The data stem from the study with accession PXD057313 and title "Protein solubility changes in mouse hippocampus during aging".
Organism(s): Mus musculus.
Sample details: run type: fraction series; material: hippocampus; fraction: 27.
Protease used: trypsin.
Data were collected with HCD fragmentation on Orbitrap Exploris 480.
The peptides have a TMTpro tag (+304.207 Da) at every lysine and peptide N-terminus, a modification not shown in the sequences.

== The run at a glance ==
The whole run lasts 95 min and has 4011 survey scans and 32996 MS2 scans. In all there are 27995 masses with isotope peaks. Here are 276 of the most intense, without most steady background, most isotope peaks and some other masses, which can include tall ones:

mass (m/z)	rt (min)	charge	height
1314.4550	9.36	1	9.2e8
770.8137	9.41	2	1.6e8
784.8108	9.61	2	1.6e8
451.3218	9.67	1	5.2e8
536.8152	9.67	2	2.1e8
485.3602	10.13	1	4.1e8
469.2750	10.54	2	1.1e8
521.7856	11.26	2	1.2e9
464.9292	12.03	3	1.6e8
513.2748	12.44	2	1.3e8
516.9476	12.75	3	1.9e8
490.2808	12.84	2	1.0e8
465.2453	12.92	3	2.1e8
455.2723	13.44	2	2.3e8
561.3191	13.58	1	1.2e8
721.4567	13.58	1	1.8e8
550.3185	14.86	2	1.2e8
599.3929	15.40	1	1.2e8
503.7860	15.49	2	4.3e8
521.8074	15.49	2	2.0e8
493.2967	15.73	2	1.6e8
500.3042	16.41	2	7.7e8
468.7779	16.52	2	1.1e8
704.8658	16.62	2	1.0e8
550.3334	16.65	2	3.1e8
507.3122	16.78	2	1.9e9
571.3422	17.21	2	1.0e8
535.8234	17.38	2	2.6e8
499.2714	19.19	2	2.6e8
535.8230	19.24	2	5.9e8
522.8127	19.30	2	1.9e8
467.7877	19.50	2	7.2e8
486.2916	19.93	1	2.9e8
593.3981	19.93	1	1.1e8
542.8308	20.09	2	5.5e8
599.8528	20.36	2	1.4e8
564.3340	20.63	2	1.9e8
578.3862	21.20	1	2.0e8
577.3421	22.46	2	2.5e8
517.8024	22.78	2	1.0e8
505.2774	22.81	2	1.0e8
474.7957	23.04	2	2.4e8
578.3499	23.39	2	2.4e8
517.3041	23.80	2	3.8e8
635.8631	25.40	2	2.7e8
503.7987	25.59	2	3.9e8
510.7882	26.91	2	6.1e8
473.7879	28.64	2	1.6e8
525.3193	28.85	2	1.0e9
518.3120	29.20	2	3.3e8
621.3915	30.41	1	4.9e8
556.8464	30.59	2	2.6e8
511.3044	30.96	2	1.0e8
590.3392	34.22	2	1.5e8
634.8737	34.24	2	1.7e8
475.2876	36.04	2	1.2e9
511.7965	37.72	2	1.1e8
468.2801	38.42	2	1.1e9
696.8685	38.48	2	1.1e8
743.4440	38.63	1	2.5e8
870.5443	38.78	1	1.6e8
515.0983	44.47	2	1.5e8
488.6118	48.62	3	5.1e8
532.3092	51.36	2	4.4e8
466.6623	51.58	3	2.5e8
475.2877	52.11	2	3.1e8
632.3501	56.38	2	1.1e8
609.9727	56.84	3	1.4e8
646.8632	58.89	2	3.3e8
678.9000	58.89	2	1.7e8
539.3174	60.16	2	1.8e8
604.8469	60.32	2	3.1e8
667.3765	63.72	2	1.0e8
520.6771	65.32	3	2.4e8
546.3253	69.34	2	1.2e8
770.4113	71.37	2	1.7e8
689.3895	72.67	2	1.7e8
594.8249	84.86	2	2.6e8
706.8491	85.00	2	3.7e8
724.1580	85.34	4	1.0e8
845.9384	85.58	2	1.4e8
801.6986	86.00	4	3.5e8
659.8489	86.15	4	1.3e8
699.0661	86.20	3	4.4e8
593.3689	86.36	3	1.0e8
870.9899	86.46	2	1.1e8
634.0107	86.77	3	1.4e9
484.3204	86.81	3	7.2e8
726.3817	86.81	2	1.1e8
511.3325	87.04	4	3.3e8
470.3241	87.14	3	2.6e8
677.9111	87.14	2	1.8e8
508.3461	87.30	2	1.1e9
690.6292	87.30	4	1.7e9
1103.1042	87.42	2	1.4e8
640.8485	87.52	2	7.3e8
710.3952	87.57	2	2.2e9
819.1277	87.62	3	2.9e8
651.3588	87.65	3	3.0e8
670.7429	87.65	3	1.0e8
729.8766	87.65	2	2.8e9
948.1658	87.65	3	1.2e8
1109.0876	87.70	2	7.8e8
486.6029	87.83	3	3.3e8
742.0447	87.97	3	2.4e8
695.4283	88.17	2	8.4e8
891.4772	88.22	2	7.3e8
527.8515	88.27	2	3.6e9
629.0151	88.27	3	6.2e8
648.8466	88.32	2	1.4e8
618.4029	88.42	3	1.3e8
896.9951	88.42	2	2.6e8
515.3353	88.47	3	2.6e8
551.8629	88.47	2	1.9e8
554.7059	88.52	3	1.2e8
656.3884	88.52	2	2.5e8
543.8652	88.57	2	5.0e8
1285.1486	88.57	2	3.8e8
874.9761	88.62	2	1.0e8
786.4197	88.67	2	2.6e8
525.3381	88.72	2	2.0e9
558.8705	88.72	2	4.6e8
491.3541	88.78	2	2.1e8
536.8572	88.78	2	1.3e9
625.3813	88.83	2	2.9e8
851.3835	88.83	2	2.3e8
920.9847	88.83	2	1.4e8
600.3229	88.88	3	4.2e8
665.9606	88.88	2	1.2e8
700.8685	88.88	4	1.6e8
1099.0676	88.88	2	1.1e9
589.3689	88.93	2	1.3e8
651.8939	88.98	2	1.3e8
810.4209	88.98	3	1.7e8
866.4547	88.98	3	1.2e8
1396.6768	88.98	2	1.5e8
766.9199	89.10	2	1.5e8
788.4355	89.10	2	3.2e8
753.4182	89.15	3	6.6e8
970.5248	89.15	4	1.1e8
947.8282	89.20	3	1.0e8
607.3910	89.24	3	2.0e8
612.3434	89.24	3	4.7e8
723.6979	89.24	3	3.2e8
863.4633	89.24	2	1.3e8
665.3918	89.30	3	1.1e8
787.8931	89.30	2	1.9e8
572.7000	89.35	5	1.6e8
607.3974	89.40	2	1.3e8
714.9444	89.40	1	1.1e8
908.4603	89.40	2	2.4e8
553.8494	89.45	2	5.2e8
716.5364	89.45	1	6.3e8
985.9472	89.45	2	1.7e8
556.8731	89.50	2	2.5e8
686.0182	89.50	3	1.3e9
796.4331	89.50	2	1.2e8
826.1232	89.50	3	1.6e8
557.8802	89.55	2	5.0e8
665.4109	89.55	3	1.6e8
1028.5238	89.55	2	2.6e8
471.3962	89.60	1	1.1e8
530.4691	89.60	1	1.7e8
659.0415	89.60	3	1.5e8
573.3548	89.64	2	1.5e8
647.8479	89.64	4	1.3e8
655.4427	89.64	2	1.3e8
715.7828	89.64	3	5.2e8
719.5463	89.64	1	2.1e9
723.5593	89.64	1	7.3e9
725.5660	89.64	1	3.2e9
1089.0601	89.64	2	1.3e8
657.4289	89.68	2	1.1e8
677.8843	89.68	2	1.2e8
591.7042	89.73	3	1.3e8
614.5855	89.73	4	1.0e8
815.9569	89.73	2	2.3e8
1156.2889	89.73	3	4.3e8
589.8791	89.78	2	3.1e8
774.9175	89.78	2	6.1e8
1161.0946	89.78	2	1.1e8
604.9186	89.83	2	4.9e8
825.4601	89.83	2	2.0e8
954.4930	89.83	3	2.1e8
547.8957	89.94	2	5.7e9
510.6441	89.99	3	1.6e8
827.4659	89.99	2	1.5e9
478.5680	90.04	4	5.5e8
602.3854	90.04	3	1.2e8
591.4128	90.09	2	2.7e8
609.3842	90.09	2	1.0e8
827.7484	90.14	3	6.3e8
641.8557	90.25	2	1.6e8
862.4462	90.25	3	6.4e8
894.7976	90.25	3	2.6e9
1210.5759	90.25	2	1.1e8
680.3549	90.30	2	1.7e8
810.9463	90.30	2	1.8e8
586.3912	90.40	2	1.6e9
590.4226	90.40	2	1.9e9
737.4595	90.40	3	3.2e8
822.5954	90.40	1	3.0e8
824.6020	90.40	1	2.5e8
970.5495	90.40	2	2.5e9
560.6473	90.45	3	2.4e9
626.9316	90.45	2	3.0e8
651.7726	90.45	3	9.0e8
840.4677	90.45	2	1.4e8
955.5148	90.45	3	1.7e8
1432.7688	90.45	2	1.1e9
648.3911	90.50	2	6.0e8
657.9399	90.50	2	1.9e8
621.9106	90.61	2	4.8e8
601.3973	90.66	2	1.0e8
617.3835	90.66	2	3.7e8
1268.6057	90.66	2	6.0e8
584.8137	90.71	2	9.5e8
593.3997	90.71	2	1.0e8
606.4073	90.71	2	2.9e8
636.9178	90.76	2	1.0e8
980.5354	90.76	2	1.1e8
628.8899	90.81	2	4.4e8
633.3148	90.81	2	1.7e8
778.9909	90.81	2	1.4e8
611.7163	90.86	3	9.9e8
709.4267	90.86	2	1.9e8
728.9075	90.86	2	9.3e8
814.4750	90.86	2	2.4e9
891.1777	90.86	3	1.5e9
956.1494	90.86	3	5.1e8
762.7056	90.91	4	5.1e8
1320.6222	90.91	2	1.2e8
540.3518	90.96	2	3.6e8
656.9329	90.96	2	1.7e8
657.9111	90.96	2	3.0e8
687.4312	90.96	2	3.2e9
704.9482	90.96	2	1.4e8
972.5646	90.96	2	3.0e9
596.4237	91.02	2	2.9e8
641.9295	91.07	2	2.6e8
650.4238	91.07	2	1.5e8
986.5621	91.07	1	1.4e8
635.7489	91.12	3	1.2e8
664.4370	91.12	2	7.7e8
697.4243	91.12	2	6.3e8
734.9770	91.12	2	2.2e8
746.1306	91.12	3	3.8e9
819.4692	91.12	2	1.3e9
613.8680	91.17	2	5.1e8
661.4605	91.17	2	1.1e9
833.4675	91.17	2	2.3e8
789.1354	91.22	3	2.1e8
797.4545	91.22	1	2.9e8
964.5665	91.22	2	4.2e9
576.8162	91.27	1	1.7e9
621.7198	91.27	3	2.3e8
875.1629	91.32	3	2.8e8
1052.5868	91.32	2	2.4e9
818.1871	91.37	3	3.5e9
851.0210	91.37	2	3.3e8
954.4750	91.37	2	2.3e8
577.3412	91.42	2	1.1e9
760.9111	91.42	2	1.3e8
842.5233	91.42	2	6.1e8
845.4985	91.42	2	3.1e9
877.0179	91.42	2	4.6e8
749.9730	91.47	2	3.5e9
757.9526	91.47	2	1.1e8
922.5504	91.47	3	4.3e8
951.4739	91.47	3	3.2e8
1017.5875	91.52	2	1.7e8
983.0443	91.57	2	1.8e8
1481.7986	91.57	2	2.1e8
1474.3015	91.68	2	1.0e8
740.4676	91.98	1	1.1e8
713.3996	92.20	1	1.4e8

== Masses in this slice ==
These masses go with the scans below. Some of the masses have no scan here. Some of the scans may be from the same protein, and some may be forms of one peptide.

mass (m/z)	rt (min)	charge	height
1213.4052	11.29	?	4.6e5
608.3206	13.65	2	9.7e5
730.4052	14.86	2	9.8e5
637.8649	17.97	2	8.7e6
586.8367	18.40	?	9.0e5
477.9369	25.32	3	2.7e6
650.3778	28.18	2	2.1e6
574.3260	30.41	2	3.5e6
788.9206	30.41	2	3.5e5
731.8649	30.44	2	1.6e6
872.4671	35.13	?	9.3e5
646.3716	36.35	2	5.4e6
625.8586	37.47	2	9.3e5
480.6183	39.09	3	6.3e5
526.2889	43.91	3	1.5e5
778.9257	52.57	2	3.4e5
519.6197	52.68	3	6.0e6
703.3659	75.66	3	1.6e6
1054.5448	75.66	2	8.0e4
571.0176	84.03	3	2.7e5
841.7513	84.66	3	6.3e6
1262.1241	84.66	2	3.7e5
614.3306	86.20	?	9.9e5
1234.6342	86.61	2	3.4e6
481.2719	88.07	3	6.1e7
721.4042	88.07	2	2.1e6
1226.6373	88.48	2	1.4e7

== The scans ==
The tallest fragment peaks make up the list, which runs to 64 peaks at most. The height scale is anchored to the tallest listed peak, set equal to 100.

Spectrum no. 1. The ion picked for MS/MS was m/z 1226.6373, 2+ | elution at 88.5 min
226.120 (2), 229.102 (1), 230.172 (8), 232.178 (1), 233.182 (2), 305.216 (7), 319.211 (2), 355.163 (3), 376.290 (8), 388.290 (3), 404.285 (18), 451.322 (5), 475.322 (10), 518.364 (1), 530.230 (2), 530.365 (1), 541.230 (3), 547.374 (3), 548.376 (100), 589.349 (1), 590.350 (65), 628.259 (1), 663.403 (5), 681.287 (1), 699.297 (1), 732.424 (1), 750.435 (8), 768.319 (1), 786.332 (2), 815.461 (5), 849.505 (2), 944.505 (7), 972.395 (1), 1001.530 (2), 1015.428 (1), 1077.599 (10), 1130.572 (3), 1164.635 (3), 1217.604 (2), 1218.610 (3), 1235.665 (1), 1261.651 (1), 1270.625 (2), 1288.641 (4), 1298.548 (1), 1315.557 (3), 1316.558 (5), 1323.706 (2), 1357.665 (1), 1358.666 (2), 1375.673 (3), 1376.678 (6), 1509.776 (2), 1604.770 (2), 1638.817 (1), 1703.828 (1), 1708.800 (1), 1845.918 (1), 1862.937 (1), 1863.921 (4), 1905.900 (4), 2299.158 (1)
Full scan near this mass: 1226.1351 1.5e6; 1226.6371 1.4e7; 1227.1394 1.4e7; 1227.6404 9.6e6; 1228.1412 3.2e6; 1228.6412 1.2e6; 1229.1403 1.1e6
Match: VADPQEGESASPMVSDPK (0.99)
From: Tetratricopeptide repeat protein 1 (Ttc1, Q91Z38)
What each peak is:
451.322	y1
548.376	y2
663.403	y3
750.435	y4
849.505	y5
1077.599	y7
1164.635	y8
1235.665	y9
1862.937	y15
404.285	b1
475.322	b2
590.350	b3
815.461	b5
944.505	b6
1001.530	b7
1130.572	b8
1217.604	b9
1288.641	b10
1375.673	b11
530.365	y2-H2O
732.424	y4-H2O
1270.625	b10-H2O
1357.665	b11-H2O
376.290	a1
226.120	int PQ
229.102	int PM
355.163	int PQE
530.230	int PMVSD
541.230	int PQEGE
628.259	int PQEGES
305.216	tag ion
1218.610	b9 isotope
1358.666	b11-H2O isotope

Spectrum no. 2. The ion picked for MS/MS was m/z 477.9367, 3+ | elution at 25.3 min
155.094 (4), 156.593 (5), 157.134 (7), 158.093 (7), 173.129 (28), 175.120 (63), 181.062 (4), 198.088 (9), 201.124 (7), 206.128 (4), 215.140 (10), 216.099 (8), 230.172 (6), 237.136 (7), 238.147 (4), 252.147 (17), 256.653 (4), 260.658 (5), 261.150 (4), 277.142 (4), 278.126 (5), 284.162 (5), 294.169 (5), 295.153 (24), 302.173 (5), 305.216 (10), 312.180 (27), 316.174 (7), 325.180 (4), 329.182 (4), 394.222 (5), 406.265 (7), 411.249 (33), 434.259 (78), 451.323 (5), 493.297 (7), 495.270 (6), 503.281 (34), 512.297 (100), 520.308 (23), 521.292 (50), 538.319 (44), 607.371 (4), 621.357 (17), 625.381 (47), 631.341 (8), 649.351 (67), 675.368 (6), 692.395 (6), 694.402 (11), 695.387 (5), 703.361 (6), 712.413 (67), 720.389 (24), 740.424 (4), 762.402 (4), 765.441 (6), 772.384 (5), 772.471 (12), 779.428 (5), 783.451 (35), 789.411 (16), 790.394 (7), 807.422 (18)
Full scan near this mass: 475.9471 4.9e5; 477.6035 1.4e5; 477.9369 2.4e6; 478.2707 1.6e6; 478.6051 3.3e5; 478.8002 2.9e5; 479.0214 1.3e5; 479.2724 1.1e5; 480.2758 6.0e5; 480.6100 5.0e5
Match: ESQASLTVHR (0.99)
From: Microtubule-associated tumor suppressor candidate 2 homolog (Mtus2, Q3UHD3)
What each peak is:
175.120	y1
312.180	y2
156.593	y2++
411.249	y3
206.128	y3++
512.297	y4
256.653	y4++
625.381	y5
712.413	y6
783.451	y7
434.259	b1
521.292	b2
649.351	b3
720.389	b4
807.422	b5
158.093	y1-NH3
294.169	y2-H2O
295.153	y2-NH3
394.222	y3-NH3
495.270	y4-NH3
607.371	y5-H2O
694.402	y6-H2O
695.387	y6-NH3
765.441	y7-H2O
503.281	b2-H2O
631.341	b3-H2O
703.361	b4-NH3
789.411	b5-H2O
790.394	b5-NH3
406.265	a1
493.297	a2
621.357	a3
692.395	a4
779.428	a5
173.129	int SL-CO
198.088	int SQ-H2O
201.124	int SL
215.140	int LT
216.099	int SQ
237.136	int VH
284.162	int SLT-H2O
302.173	int SLT
305.216	tag ion

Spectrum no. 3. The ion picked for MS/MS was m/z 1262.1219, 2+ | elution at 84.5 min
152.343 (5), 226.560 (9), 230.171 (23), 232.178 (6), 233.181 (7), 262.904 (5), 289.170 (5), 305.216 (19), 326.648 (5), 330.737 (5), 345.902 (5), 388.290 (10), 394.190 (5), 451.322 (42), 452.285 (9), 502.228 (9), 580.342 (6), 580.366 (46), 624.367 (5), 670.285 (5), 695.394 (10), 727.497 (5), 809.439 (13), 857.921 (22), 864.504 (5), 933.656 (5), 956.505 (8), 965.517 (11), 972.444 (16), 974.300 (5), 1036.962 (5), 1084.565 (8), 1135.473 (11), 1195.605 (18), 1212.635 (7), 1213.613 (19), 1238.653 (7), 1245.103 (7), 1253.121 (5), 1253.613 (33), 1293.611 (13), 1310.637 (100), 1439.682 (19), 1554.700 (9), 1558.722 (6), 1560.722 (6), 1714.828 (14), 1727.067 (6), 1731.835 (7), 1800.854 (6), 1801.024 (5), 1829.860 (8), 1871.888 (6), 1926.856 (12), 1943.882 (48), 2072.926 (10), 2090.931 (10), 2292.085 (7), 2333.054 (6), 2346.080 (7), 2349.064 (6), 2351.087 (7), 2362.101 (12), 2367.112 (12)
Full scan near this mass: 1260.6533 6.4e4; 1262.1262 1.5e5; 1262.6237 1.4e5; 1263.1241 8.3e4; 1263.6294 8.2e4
Match: FQNDRTEDEQFNDEK (0.99)
From: Calcium-binding protein 39 (Cab39, Q06138)
What each peak is:
451.322	y1
580.366	y2
695.394	y3
809.439	y4
956.505	y5
1084.565	y6
1213.613	y7
1558.722	y10
857.921	y11++
1829.860	y12
452.285	b1
580.342	b2
965.517	b5
1195.605	b7
1310.637	b8
1439.682	b9
1943.882	b13
972.444	b13++
2072.926	b14
1036.962	b14++
1293.611	b8-NH3
1926.856	b13-NH3
1253.121	precursor-H2O++
1253.613	precursor-NH3++
502.228	int DRTE
305.216	tag ion

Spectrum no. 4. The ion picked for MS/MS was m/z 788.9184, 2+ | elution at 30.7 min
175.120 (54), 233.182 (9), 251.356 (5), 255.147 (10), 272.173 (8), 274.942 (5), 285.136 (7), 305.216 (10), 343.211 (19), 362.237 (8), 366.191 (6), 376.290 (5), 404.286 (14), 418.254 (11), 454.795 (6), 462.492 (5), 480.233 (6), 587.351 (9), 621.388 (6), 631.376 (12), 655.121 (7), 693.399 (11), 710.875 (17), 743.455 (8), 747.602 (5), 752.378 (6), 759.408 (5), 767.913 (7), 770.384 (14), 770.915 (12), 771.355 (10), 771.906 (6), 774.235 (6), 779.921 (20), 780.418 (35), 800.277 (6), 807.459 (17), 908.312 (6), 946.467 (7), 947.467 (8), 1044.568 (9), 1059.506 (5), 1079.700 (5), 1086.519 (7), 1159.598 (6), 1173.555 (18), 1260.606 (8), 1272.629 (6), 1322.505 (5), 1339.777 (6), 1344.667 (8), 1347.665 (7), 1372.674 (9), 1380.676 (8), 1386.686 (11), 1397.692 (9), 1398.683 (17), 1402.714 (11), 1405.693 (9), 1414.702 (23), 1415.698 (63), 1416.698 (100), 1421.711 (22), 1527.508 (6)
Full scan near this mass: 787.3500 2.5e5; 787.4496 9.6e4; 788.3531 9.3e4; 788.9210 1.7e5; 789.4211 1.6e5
Match: VSGSATPNSEAPR (0.98)
From: ATP-dependent RNA helicase DDX51 (Ddx51, Q6P9R1)
What each peak is:
175.120	y1
272.173	y2
343.211	y3
770.384	y7
1086.519	y11
1173.555	y12
404.286	b1
807.459	b6
1402.714	b12
255.147	y2-NH3
752.378	y7-H2O
376.290	a1
779.921	precursor-H2O++
305.216	tag ion
780.418	precursor-H2O++ isotope

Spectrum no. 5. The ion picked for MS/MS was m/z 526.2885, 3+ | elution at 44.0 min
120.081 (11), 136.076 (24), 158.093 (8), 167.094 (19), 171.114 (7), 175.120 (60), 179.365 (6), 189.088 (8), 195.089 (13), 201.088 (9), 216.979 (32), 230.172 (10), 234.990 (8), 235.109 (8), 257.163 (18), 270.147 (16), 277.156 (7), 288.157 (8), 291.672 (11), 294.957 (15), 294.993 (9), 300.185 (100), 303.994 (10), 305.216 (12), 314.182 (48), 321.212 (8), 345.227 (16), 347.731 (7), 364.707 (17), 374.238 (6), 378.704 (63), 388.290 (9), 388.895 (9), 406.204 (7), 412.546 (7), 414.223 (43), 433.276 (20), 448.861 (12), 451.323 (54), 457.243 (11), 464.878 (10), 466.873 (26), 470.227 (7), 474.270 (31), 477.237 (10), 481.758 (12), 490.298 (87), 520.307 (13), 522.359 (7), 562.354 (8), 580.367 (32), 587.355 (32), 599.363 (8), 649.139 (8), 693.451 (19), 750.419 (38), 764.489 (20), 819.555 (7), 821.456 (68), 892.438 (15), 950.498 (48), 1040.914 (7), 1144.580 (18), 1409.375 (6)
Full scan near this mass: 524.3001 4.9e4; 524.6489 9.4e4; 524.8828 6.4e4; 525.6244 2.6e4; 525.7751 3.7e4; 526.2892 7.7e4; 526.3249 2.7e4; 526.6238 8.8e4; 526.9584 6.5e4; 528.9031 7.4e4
Match: QGHEAYIEAVR (0.99)
From: Bromodomain and WD repeat-containing protein 1 (Brwd1, Q921C3)
What each peak is:
175.120	y1
345.227	y3
474.270	y4
587.355	y5
750.419	y6
821.456	y7
950.498	y8
1144.580	y10
433.276	b1
490.298	b2
314.182	b3++
378.704	b4++
414.223	b5++
158.093	y1-NH3
257.163	y2-NH3
457.243	y4-NH3
599.363	a3
167.094	int GH-CO
171.114	int AV
195.089	int GH
201.088	int EA
235.109	int AY
277.156	int YI
477.237	int EAYI
136.076	imm(Y)
305.216	tag ion

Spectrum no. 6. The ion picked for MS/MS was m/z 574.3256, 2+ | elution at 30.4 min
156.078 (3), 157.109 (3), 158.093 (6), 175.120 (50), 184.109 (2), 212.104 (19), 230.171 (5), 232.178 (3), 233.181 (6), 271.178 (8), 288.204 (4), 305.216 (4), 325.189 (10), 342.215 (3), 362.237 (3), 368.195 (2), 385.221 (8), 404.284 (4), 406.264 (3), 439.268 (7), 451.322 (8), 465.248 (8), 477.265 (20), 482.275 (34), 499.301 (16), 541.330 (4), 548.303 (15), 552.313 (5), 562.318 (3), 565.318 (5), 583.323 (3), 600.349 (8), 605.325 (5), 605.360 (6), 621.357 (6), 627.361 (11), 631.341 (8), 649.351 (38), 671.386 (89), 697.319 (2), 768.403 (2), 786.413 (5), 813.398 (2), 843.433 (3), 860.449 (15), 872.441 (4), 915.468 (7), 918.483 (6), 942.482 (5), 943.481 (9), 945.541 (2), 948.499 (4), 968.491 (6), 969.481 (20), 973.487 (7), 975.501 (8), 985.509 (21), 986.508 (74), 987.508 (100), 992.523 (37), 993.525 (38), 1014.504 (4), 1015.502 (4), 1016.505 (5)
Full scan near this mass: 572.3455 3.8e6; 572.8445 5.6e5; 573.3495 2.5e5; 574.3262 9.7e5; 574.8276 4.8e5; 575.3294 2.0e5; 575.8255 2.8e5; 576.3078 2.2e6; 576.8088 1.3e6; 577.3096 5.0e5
Match: GDATPNLR (0.99)
From: 480-kDa ankyrinG (Ank3, W6PPR4)
What each peak is:
175.120	y1
288.204	y2
499.301	y4
600.349	y5
671.386	y6
786.413	y7
362.237	b1
477.265	b2
548.303	b3
649.351	b4
860.449	b6
157.109	y1-H2O
158.093	y1-NH3
271.178	y2-NH3
385.221	y3-NH3
482.275	y4-NH3
583.323	y5-NH3
768.403	y7-H2O
631.341	b4-H2O
621.357	a4
565.318	precursor-H2O++
184.109	int PN-CO
212.104	int PN
325.189	int PNL
305.216	tag ion

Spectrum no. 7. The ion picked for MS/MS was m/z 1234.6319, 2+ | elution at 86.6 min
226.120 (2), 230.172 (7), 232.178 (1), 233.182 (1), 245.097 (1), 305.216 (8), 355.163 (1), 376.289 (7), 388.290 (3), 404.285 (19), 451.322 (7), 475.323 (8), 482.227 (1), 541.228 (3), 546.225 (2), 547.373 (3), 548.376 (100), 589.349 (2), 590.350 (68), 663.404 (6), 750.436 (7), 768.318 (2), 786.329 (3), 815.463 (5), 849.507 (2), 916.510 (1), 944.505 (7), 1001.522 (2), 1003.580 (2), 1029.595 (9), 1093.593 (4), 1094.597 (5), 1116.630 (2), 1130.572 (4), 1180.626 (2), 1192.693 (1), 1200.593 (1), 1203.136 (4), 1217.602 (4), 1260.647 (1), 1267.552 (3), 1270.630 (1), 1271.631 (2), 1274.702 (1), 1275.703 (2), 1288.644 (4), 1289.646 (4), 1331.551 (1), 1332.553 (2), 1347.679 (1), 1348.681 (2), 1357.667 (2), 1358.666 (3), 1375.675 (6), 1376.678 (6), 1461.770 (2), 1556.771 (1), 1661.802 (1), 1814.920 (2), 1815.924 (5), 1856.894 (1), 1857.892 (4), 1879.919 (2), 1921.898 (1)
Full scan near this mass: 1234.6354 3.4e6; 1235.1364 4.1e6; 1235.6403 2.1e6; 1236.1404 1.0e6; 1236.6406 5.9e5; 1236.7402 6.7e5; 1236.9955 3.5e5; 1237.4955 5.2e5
Against scan 1, the neutral mass is about 15.99 Da heavier. The peaks in common include scan 1's b9, b10, b11, y1, y2, y3, y4 and y5. Shifted by that mass: that scan's y7 to 1093.593, y8 to 1180.626.
Match: VADPQEGESASPM(+15.99)VSDPK (0.99)
From: Tetratricopeptide repeat protein 1 (Ttc1, Q91Z38)
What each peak is:
451.322	y1
548.376	y2
663.404	y3
750.436	y4
849.507	y5
1093.593	y7
1180.626	y8
404.285	b1
475.323	b2
590.350	b3
815.463	b5
944.505	b6
1001.522	b7
1130.572	b8
1217.602	b9
1288.644	b10
1375.675	b11
1029.595	y7-CH4SO
1116.630	y8-CH4SO
1274.702	y10-CH4SO
1814.920	y15-CH4SO
1270.630	b10-H2O
1357.667	b11-H2O
1856.894	b16-CH4SO
376.289	a1
916.510	a6
1260.647	a10
1347.679	a11
226.120	int PQ
245.097	int PM(+15.99)
355.163	int PQE
541.228	int PQEGE
546.225	int PM(+15.99)VSD
305.216	tag ion
1094.597	y7 isotope
1271.631	b10-H2O isotope
1289.646	b10 isotope
1348.681	a11 isotope
1358.666	b11-H2O isotope
1376.678	b11 isotope

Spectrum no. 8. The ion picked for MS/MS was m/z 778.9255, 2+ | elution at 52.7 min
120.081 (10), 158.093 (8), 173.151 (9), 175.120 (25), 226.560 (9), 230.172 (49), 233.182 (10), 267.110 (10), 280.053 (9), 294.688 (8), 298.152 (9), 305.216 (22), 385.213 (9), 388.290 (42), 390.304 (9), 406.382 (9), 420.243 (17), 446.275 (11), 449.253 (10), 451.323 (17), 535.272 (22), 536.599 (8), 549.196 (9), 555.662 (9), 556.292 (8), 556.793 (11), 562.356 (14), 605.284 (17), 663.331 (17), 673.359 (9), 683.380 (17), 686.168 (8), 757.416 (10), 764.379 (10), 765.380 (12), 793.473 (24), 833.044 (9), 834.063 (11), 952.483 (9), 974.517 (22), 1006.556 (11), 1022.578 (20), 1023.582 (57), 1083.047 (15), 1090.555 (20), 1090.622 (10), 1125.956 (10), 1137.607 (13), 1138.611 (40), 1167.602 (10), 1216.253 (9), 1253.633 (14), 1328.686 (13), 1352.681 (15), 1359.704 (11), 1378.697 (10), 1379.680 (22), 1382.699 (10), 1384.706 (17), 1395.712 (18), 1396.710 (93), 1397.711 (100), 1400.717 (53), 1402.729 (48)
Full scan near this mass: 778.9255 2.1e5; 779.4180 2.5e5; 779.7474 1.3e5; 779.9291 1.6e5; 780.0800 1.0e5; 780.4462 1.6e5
Match: DDQTPLHISAR (0.99)
From: 480-kDa ankyrinG (Ank3, W6PPR4)
What each peak is:
175.120	y1
446.275	y4
793.473	y7
1022.578	y9
1137.607	y10
420.243	b1
535.272	b2
663.331	b3
764.379	b4
974.517	b6
556.292	b7++
158.093	y1-NH3
305.216	tag ion
556.793	b7++ isotope

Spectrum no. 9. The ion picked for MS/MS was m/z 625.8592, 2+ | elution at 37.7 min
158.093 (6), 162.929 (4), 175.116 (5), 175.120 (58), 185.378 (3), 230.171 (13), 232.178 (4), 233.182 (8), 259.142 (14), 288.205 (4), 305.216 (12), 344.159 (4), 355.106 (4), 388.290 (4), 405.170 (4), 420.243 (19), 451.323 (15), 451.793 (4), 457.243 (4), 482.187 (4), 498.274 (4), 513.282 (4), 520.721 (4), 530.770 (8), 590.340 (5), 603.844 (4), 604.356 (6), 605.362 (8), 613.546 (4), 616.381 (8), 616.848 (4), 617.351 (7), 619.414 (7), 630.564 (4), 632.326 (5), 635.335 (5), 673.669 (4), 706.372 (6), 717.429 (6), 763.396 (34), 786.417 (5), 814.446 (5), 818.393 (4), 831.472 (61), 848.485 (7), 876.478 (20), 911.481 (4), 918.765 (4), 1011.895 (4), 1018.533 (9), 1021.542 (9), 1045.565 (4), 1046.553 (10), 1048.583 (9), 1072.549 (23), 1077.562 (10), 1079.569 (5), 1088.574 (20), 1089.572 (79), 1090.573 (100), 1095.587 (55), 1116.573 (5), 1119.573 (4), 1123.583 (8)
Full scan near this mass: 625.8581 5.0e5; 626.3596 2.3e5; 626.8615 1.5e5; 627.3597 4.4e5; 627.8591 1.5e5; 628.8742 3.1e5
Match: DNTAGIVTR (0.99)
From: Cadherin-9 (Cdh9, P70407)
What each peak is:
175.120	y1
616.381	y6
717.429	y7
831.472	y8
420.243	b1
635.335	b3
706.372	b4
763.396	b5
876.478	b6
158.093	y1-NH3
259.142	y2-NH3
814.446	y8-NH3
848.485	a6
616.848	precursor-H2O++
617.351	precursor-NH3++
344.159	int NTAG
305.216	tag ion

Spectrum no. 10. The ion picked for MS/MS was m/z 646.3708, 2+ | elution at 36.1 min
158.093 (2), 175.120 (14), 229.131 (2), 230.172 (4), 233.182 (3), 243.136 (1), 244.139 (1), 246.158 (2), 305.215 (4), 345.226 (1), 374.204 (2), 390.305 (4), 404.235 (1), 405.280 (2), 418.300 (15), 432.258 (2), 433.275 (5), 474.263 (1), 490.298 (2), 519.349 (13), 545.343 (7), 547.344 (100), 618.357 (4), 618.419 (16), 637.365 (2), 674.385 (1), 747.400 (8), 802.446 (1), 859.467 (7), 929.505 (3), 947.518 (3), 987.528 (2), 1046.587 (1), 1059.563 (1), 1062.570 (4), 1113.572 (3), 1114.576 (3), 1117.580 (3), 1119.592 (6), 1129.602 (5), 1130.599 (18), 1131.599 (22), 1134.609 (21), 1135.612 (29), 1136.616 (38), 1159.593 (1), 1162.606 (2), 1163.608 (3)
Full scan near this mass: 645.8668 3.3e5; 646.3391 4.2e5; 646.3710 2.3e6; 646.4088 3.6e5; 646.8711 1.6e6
Match: QGQELSVAR (0.99)
From: UBX domain-containing protein 1 (Ubxn1, Q922Y1)
What each peak is:
175.120	y1
246.158	y2
345.226	y3
432.258	y4
545.343	y5
674.385	y6
802.446	y7
859.467	y8
433.275	b1
490.298	b2
618.357	b3
747.400	b4
947.518	b6
1046.587	b7
158.093	y1-NH3
229.131	y2-NH3
929.505	b6-H2O
405.280	a1
637.365	precursor-H2O++
305.215	tag ion

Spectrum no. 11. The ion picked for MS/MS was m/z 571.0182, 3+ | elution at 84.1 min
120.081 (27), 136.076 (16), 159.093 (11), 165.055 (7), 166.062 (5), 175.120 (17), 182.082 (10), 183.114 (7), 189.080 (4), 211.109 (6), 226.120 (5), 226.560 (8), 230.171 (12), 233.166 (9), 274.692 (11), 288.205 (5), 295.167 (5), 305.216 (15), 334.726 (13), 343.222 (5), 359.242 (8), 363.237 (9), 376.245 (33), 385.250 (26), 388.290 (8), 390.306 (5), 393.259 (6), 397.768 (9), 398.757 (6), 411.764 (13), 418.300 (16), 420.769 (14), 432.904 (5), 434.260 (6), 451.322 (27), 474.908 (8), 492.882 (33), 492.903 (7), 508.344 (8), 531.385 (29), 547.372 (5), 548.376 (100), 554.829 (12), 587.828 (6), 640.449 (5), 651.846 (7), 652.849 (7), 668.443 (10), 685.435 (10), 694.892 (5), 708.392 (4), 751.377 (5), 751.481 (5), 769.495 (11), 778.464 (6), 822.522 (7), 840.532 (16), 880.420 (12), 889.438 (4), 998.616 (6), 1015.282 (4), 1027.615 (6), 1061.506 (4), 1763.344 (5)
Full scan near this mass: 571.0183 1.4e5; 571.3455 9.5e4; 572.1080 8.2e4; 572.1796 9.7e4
Match: ILHTAWHPK (0.99)
From: Serine/threonine-protein phosphatase 2A 55 kDa regulatory subunit B alpha isoform (Ppp2r2a, Q6P1F6)
What each peak is:
451.322	y1
548.376	y2
274.692	y2++
685.435	y3
343.222	y3++
418.300	b1
531.385	b2
668.443	b3
334.726	b3++
769.495	b4
385.250	b4++
840.532	b5
420.769	b5++
751.481	b4-H2O
376.245	b4-H2O++
822.522	b5-H2O
411.764	b5-H2O++
390.306	a1
640.449	a3
159.093	imm(W)
305.216	tag ion

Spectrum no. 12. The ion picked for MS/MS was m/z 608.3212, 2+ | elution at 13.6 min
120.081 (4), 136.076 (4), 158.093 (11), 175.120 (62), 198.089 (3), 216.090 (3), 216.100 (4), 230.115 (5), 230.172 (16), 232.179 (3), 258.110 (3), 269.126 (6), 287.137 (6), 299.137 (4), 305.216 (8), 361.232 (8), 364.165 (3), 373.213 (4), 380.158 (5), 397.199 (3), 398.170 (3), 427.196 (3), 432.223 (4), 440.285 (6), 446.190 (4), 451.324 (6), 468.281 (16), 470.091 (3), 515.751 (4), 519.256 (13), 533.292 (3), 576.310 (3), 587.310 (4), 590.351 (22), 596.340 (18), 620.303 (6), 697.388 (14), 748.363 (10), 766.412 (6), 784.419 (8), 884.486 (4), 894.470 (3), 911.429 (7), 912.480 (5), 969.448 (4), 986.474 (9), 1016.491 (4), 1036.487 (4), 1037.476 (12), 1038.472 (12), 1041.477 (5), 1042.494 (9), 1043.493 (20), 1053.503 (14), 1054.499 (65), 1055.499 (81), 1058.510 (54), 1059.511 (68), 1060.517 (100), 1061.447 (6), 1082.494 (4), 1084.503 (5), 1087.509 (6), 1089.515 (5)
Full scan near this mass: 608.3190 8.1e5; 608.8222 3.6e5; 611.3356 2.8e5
Match: YQTSQER (0.99)
From: Ubiquitin carboxyl-terminal hydrolase 32 (Usp32, F8VPZ3)
What each peak is:
175.120	y1
432.223	y3
519.256	y4
620.303	y5
748.363	y6
468.281	b1
596.340	b2
697.388	b3
784.419	b4
912.480	b5
158.093	y1-NH3
287.137	y2-NH3
766.412	b4-H2O
894.470	b5-H2O
440.285	a1
884.486	a5
446.190	int TSQE
136.076	imm(Y)
305.216	tag ion

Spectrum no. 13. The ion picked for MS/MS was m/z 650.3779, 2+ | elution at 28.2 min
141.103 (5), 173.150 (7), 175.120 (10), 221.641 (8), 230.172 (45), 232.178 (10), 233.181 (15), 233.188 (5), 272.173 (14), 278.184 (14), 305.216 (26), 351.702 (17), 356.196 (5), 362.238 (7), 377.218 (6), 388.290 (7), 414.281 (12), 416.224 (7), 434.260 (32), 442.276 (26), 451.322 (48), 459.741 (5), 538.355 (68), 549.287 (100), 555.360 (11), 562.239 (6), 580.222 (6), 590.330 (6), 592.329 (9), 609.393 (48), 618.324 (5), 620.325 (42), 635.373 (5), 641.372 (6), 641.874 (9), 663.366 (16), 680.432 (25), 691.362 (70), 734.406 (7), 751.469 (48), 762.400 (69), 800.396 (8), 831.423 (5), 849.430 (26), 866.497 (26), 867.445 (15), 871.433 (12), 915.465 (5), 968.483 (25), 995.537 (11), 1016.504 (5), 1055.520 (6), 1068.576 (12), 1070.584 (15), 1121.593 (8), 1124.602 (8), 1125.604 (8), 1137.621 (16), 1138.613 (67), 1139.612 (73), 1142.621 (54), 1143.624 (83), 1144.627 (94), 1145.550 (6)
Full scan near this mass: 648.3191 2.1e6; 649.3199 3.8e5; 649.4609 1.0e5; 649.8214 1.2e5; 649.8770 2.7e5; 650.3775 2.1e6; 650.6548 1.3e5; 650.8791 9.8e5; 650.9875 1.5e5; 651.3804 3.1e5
Match: EDAAASK (0.99)
From: Kinectin (Ktn1, Q61595)
What each peak is:
451.322	y1
538.355	y2
609.393	y3
680.432	y4
751.469	y5
866.497	y6
434.260	b1
549.287	b2
620.325	b3
691.362	b4
762.400	b5
849.430	b6
831.423	b6-H2O
592.329	a3
663.366	a4
734.406	a5
641.372	precursor-H2O++
305.216	tag ion
641.874	precursor-H2O++ isotope

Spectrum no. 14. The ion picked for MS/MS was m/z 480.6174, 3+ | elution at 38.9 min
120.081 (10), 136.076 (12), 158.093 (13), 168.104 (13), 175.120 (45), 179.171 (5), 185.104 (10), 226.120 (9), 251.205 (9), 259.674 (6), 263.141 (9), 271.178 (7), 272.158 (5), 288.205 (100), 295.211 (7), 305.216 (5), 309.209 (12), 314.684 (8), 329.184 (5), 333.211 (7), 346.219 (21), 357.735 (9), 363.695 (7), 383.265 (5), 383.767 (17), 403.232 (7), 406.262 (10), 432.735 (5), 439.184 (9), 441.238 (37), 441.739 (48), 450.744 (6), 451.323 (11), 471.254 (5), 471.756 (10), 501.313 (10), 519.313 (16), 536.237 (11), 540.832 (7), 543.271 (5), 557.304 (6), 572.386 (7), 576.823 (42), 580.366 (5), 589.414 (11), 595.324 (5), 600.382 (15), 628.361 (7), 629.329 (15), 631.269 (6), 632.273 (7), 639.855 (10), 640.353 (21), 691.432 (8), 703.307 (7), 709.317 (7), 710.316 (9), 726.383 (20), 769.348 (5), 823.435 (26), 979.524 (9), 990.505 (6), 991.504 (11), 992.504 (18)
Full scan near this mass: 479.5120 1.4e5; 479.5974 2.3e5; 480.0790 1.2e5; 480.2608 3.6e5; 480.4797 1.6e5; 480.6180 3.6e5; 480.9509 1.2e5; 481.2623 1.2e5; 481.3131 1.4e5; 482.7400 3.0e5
Match: RGVPPPEDLR (0.99)
From: Pleckstrin homology domain-containing family A member 6 (Plekha6, Q7TQG1)
What each peak is:
175.120	y1
288.205	y2
403.232	y3
629.329	y5
726.383	y6
363.695	y6++
823.435	y7
979.524	y9
259.674	b2++
309.209	b3++
357.735	b4++
406.262	b5++
519.313	b7++
576.823	b8++
158.093	y1-NH3
271.178	y2-NH3
501.313	b2-NH3
600.382	b3-NH3
589.414	a3
439.184	int PPED
536.237	int PPPED
305.216	tag ion

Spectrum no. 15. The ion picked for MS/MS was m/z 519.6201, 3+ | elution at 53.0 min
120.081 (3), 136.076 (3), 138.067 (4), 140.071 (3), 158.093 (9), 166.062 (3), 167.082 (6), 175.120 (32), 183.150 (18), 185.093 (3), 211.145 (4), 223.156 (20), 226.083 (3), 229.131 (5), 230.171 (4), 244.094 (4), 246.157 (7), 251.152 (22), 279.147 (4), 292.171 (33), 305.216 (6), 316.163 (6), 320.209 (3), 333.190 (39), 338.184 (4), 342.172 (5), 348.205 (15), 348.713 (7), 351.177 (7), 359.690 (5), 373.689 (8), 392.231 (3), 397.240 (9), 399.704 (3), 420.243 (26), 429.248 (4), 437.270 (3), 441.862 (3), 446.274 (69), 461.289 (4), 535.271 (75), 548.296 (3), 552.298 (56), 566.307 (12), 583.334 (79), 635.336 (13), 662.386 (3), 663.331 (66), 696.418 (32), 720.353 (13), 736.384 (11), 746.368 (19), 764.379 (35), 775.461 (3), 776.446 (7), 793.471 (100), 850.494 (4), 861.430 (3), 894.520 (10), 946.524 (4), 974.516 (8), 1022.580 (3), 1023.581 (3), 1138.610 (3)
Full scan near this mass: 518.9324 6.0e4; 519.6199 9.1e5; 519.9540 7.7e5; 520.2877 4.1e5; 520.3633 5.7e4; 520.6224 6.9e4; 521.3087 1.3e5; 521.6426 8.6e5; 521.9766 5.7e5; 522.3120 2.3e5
The same neutral mass as scan 8, in a different charge state and at about the same time. Recurring here: that scan's b2, b3, b4, b6, y1, y4, y7 and y9.
Match: DDQTPLHISAR (0.99)
From: 480-kDa ankyrinG (Ank3, W6PPR4)
What each peak is:
175.120	y1
246.157	y2
333.190	y3
446.274	y4
583.334	y5
292.171	y5++
696.418	y6
348.713	y6++
793.471	y7
397.240	y7++
894.520	y8
1022.580	y9
420.243	b1
535.271	b2
663.331	b3
764.379	b4
861.430	b5
974.516	b6
158.093	y1-NH3
229.131	y2-NH3
316.163	y3-NH3
429.248	y4-NH3
566.307	y5-NH3
775.461	y7-H2O
776.446	y7-NH3
746.368	b4-H2O
635.336	a3
736.384	a4
946.524	a6
183.150	int PL-CO
211.145	int PL
223.156	int LH-CO
244.094	int DQ
251.152	int LH
338.184	int HIS
348.205	int PLH
461.289	int PLHI
305.216	tag ion
1023.581	y9 isotope

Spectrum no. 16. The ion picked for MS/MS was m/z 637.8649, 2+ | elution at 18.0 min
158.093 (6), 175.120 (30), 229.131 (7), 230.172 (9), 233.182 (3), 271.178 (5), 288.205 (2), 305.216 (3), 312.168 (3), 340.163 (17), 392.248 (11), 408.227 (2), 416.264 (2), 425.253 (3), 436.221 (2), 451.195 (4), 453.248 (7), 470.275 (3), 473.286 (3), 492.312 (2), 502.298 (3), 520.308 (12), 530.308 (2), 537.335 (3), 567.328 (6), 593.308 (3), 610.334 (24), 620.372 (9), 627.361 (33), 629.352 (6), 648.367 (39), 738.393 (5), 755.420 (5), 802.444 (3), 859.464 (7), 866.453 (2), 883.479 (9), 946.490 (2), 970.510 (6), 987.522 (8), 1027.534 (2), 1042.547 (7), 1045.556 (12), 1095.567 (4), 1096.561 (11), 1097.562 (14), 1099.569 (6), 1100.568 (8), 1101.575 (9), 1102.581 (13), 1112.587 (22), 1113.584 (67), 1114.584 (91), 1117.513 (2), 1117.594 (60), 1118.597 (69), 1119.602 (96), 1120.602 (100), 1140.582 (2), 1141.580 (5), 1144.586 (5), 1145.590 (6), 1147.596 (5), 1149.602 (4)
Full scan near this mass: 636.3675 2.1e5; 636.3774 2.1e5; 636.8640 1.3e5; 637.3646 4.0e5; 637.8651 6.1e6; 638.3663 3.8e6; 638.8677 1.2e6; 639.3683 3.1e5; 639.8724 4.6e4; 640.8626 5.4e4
Match: SQQPGGQLR (0.99)
From: WAS/WASL-interacting protein family member 3 (Wipf3, P0C7L0)
What each peak is:
175.120	y1
288.205	y2
416.264	y3
473.286	y4
530.308	y5
627.361	y6
755.420	y7
883.479	y8
392.248	b1
520.308	b2
648.367	b3
802.444	b5
859.464	b6
987.522	b7
158.093	y1-NH3
271.178	y2-NH3
610.334	y6-NH3
738.393	y7-NH3
866.453	y8-NH3
502.298	b2-H2O
492.312	a2
620.372	a3
629.352	precursor-NH3++
340.163	int QPGG
453.248	int PGGQL
305.216	tag ion

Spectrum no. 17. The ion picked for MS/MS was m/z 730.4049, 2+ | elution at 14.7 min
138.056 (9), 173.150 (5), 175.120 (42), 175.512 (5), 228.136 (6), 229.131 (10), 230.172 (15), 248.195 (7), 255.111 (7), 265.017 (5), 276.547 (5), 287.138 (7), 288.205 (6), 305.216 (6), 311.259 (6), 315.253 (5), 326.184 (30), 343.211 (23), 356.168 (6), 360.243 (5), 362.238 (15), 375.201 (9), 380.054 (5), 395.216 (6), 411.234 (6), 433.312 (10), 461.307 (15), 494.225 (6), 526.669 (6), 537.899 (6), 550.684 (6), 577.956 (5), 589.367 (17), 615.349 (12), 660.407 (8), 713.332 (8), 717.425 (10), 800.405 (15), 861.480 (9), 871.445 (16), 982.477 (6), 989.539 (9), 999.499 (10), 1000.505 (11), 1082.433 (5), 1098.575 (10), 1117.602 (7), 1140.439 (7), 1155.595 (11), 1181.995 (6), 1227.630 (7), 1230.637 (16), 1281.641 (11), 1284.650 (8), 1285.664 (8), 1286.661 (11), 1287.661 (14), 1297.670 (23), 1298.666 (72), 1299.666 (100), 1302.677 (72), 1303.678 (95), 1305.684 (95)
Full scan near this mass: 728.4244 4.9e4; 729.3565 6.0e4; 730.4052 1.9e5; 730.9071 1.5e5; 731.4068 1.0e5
Match: GVQAGGSQQPAR (0.99)
From: Ras and Rab interactor 1 (Rin1, Q921Q7)
What each peak is:
175.120	y1
343.211	y3
800.405	y8
871.445	y9
999.499	y10
1098.575	y11
362.238	b1
461.307	b2
589.367	b3
660.407	b4
717.425	b5
861.480	b7
989.539	b8
1117.602	b9
229.131	y2-NH3
326.184	y3-NH3
982.477	y10-NH3
433.312	a2
305.216	tag ion
1000.505	y10 isotope

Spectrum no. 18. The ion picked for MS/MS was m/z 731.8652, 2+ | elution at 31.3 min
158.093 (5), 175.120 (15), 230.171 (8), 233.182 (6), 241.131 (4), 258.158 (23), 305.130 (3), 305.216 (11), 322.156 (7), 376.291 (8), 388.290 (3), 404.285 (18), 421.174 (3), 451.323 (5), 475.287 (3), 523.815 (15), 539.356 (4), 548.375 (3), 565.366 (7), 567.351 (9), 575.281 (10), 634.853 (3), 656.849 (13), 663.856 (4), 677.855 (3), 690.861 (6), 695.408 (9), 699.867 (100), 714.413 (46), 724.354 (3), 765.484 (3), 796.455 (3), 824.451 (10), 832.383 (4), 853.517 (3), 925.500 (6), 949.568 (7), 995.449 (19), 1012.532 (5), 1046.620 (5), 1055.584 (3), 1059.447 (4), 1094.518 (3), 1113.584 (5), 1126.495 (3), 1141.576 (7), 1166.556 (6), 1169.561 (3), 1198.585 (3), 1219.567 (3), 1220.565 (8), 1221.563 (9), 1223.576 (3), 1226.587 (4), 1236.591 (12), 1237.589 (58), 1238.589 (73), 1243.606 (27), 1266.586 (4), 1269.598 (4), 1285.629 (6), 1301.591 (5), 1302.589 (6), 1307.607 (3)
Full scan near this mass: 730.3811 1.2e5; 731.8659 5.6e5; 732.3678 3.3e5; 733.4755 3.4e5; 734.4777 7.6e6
Match: VYQETSEM(+15.99)R (0.99)
From: Myeloid leukemia factor 2 (Mlf2, Q99KX1)
What each peak is:
175.120	y1
322.156	y2
1059.447	y8
404.285	b1
567.351	b2
695.408	b3
824.451	b4
925.500	b5
1012.532	b6
1141.576	b7
158.093	y1-NH3
258.158	y2-CH4SO
305.130	y2-NH3
575.281	y5-CH4SO
832.383	y7-CH4SO
995.449	y8-CH4SO
376.291	a1
539.356	a2
796.455	a4
1113.584	a7
699.867	precursor-CH4SO++
305.216	tag ion

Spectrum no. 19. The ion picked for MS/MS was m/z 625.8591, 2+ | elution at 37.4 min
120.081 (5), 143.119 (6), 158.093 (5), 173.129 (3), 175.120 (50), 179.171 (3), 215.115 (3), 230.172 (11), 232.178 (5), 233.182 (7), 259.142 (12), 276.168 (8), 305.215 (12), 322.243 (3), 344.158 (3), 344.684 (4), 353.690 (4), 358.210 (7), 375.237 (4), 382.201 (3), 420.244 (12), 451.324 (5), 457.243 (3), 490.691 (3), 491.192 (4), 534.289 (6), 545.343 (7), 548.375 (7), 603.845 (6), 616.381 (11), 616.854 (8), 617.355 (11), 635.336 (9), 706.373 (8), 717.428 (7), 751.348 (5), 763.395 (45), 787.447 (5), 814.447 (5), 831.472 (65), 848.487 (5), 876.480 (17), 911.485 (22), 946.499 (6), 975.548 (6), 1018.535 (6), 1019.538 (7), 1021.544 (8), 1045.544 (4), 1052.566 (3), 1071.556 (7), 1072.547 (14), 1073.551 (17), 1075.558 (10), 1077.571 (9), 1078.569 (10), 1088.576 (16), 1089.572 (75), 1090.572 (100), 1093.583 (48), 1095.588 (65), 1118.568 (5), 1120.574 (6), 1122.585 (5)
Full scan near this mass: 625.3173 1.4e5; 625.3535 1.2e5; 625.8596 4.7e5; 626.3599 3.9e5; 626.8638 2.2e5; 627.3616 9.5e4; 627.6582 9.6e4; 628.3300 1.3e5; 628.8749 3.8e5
Same precursor as scan 9 and at about the same time. Recurring here: scan 9's b3, b4, b5, b6, y1, y6, y7 and y8.
Match: DNTAGIVTR (0.99)
From: Cadherin-9 (Cdh9, P70407)
What each peak is:
175.120	y1
276.168	y2
375.237	y3
545.343	y5
616.381	y6
717.428	y7
831.472	y8
420.244	b1
534.289	b2
635.336	b3
706.373	b4
763.395	b5
876.480	b6
975.548	b7
158.093	y1-NH3
259.142	y2-NH3
358.210	y3-NH3
814.447	y8-NH3
848.487	a6
616.854	precursor-H2O++
344.158	int NTAG
305.215	tag ion
617.355	precursor-H2O++ isotope

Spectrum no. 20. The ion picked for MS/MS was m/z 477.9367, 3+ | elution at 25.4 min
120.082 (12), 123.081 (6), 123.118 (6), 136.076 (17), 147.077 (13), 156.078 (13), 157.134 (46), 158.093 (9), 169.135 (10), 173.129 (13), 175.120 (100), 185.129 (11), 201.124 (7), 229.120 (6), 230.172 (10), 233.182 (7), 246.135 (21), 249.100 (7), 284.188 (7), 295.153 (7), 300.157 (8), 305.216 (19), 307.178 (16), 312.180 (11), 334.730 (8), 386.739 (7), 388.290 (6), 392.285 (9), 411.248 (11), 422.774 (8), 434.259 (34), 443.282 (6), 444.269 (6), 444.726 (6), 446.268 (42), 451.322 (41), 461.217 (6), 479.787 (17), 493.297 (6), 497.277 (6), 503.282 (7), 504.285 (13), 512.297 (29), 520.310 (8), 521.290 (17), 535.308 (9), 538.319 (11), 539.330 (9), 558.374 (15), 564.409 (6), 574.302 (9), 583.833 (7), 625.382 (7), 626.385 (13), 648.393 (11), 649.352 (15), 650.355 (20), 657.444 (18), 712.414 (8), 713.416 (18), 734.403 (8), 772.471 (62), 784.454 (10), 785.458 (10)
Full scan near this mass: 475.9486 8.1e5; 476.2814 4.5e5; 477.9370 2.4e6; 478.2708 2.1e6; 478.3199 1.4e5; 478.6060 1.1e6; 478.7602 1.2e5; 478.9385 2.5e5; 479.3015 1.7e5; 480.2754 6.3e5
Same precursor as scan 2 and at about the same time. Recurring here: scan 2's b2, b3, y1, y2, y3, y4, y5 and y6.
Match: ESQASLTVHR (0.99)
From: Microtubule-associated tumor suppressor candidate 2 homolog (Mtus2, Q3UHD3)
What each peak is:
175.120	y1
312.180	y2
411.248	y3
512.297	y4
625.382	y5
712.414	y6
434.259	b1
521.290	b2
649.352	b3
158.093	y1-NH3
295.153	y2-NH3
503.282	b2-H2O
493.297	a2
305.216	tag ion

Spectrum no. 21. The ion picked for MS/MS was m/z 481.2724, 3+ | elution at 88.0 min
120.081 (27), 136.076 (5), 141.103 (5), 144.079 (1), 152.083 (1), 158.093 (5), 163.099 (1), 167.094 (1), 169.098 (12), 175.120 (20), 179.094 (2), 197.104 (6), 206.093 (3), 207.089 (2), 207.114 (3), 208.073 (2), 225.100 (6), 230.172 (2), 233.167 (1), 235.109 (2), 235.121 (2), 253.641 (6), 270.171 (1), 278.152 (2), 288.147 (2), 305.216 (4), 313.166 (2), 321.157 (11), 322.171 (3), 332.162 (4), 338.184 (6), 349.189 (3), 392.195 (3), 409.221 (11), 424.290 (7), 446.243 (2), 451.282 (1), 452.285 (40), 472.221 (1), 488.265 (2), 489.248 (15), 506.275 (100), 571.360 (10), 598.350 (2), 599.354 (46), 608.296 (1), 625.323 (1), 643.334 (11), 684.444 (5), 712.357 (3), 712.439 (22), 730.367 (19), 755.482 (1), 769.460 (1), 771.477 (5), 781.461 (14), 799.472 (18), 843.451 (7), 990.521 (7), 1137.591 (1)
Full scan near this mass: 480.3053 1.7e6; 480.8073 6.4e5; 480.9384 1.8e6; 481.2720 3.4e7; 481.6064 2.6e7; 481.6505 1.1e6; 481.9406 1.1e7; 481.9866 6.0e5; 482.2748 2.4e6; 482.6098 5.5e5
Match: FFLSHPAYR (0.99)
From: Dynamin-2 (Dnm2, G3X9G4) (or a close relative)
What each peak is:
175.120	y1
338.184	y2
409.221	y3
506.275	y4
253.641	y4++
643.334	y5
322.171	y5++
730.367	y6
843.451	y7
990.521	y8
452.285	b1
599.354	b2
712.439	b3
799.472	b4
158.093	y1-NH3
321.157	y2-NH3
392.195	y3-NH3
488.265	y4-H2O
489.248	y4-NH3
712.357	y6-H2O
781.461	b4-H2O
424.290	a1
571.360	a2
684.444	a3
771.477	a4
141.103	int PA-CO
169.098	int PA
197.104	int SH-CO
207.089	int SH-H2O
207.114	int AY-CO
225.100	int SH
235.109	int AY
235.121	int HP
332.162	int PAY
120.081	imm(F)
136.076	imm(Y)
305.216	tag ion

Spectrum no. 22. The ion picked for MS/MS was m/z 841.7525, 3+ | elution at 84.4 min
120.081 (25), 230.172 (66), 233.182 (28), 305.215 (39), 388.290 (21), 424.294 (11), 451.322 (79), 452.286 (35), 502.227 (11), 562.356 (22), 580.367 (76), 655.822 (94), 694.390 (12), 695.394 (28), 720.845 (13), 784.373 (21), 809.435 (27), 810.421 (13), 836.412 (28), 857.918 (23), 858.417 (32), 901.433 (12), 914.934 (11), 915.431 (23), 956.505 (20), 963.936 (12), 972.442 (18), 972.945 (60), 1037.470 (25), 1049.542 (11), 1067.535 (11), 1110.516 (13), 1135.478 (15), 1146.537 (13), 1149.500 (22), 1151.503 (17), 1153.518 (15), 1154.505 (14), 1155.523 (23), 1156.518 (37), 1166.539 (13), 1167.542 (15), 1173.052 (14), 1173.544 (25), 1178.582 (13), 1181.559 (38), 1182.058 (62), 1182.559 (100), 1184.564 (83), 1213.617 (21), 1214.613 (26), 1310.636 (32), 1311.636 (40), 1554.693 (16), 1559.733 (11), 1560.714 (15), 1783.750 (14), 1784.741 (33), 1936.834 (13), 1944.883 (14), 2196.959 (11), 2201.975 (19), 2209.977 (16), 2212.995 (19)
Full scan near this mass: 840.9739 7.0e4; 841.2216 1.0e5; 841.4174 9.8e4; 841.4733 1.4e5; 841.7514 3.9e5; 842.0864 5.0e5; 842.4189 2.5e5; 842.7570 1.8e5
The same neutral mass as scan 3, in a different charge state and at about the same time. The peaks in common include that scan's b8, b13++, y1, y2, y3, y4, y5 and y7.
Match: FQNDRTEDEQFNDEK (0.99)
From: Calcium-binding protein 39 (Cab39, Q06138)
What each peak is:
451.322	y1
580.367	y2
695.394	y3
809.435	y4
956.505	y5
1213.617	y7
915.431	y12++
452.286	b1
694.390	b3
1310.636	b8
655.822	b8++
784.373	b10++
857.918	b11++
914.934	b12++
972.442	b13++
562.356	y2-H2O
1067.535	y6-NH3
1049.542	b6-NH3
1178.582	b7-NH3
963.936	b13-NH3++
424.294	a1
502.227	int DRTE
120.081	imm(F)
305.215	tag ion
858.417	b11++ isotope
1214.613	y7 isotope
1311.636	b8 isotope

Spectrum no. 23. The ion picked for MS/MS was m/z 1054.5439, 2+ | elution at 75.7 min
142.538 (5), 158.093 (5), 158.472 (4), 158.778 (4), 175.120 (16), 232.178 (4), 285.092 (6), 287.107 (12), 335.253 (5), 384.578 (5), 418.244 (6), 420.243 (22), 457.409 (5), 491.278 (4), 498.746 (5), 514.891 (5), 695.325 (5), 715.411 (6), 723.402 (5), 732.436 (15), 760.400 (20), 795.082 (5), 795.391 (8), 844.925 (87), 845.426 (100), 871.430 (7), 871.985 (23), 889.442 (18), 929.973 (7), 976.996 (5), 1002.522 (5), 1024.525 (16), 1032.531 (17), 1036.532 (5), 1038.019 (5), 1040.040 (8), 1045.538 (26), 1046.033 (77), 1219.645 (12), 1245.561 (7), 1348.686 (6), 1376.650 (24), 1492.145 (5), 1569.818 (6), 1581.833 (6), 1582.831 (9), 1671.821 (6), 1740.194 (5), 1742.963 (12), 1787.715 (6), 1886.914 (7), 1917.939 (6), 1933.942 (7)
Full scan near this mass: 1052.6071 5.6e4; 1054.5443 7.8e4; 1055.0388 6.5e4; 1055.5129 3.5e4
Match: DVGRPNFEESGPTSVGR (0.90)
From: GRB10-interacting GYF protein 2 (Gigyf2, Q6Y7W8)
What each peak is:
175.120	y1
418.244	y4
760.400	y8
889.442	y9
1376.650	y13
844.925	y16++
420.243	b1
732.436	b4
1219.645	b8
1348.686	b9
158.093	y1-NH3
871.430	y9-H2O
1671.821	y16-NH3
715.411	b4-NH3
929.973	b15-H2O++
1045.538	precursor-H2O++
1046.033	precursor-NH3++
845.426	y16++ isotope

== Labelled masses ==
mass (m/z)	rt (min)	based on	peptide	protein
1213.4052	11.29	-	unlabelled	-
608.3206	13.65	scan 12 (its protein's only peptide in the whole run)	YQTSQER	Usp32 (rests on one peptide)
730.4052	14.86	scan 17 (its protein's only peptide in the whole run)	GVQAGGSQQPAR	Rin1 (rests on one peptide)
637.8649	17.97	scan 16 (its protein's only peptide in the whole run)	SQQPGGQLR	Wipf3 (rests on one peptide)
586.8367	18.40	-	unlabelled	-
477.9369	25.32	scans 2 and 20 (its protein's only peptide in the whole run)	ESQASLTVHR	Mtus2 (rests on one peptide)
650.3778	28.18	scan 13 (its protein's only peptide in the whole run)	EDAAASK	Ktn1 (rests on one peptide)
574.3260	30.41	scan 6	GDATPNLR	Ank3
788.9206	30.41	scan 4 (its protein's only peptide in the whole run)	VSGSATPNSEAPR	Ddx51 (rests on one peptide)
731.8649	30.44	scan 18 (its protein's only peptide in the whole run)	VYQETSEM(+15.99)R	Mlf2 (rests on one peptide)
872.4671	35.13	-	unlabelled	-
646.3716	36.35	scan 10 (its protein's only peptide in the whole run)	QGQELSVAR	Ubxn1 (rests on one peptide)
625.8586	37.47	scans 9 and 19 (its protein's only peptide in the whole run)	DNTAGIVTR	Cdh9 (rests on one peptide)
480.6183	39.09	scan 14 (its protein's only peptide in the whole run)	RGVPPPEDLR	Plekha6 (rests on one peptide)
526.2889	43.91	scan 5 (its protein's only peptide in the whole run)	QGHEAYIEAVR	Brwd1 (rests on one peptide)
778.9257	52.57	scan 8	DDQTPLHISAR	Ank3
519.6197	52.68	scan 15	DDQTPLHISAR	Ank3
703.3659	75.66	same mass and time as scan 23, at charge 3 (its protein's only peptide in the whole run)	DVGRPNFEESGPTSVGR	Gigyf2 (rests on one peptide)
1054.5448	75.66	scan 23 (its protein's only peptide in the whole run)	DVGRPNFEESGPTSVGR	Gigyf2 (rests on one peptide)
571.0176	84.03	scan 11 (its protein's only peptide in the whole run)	ILHTAWHPK	Ppp2r2a (rests on one peptide)
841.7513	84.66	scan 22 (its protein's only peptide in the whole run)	FQNDRTEDEQFNDEK	Cab39 (rests on one peptide)
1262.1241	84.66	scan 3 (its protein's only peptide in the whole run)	FQNDRTEDEQFNDEK	Cab39 (rests on one peptide)
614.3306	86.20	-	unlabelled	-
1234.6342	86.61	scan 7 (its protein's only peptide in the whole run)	VADPQEGESASPM(+15.99)VSDPK	Ttc1 (rests on one peptide)
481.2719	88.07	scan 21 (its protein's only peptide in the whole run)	FFLSHPAYR	Dnm2 (or a close relative) (rests on one peptide)
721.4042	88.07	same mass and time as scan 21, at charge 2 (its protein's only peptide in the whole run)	FFLSHPAYR	Dnm2 (or a close relative) (rests on one peptide)
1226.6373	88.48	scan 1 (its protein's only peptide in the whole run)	VADPQEGESASPMVSDPK	Ttc1 (rests on one peptide)

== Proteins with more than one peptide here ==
- Scans 6, 8 and 15: 2 peptides of 480-kDa ankyrinG (Ank3, W6PPR4). These scans cover residues 498-508 and 1236-1243 of its 4332 residues.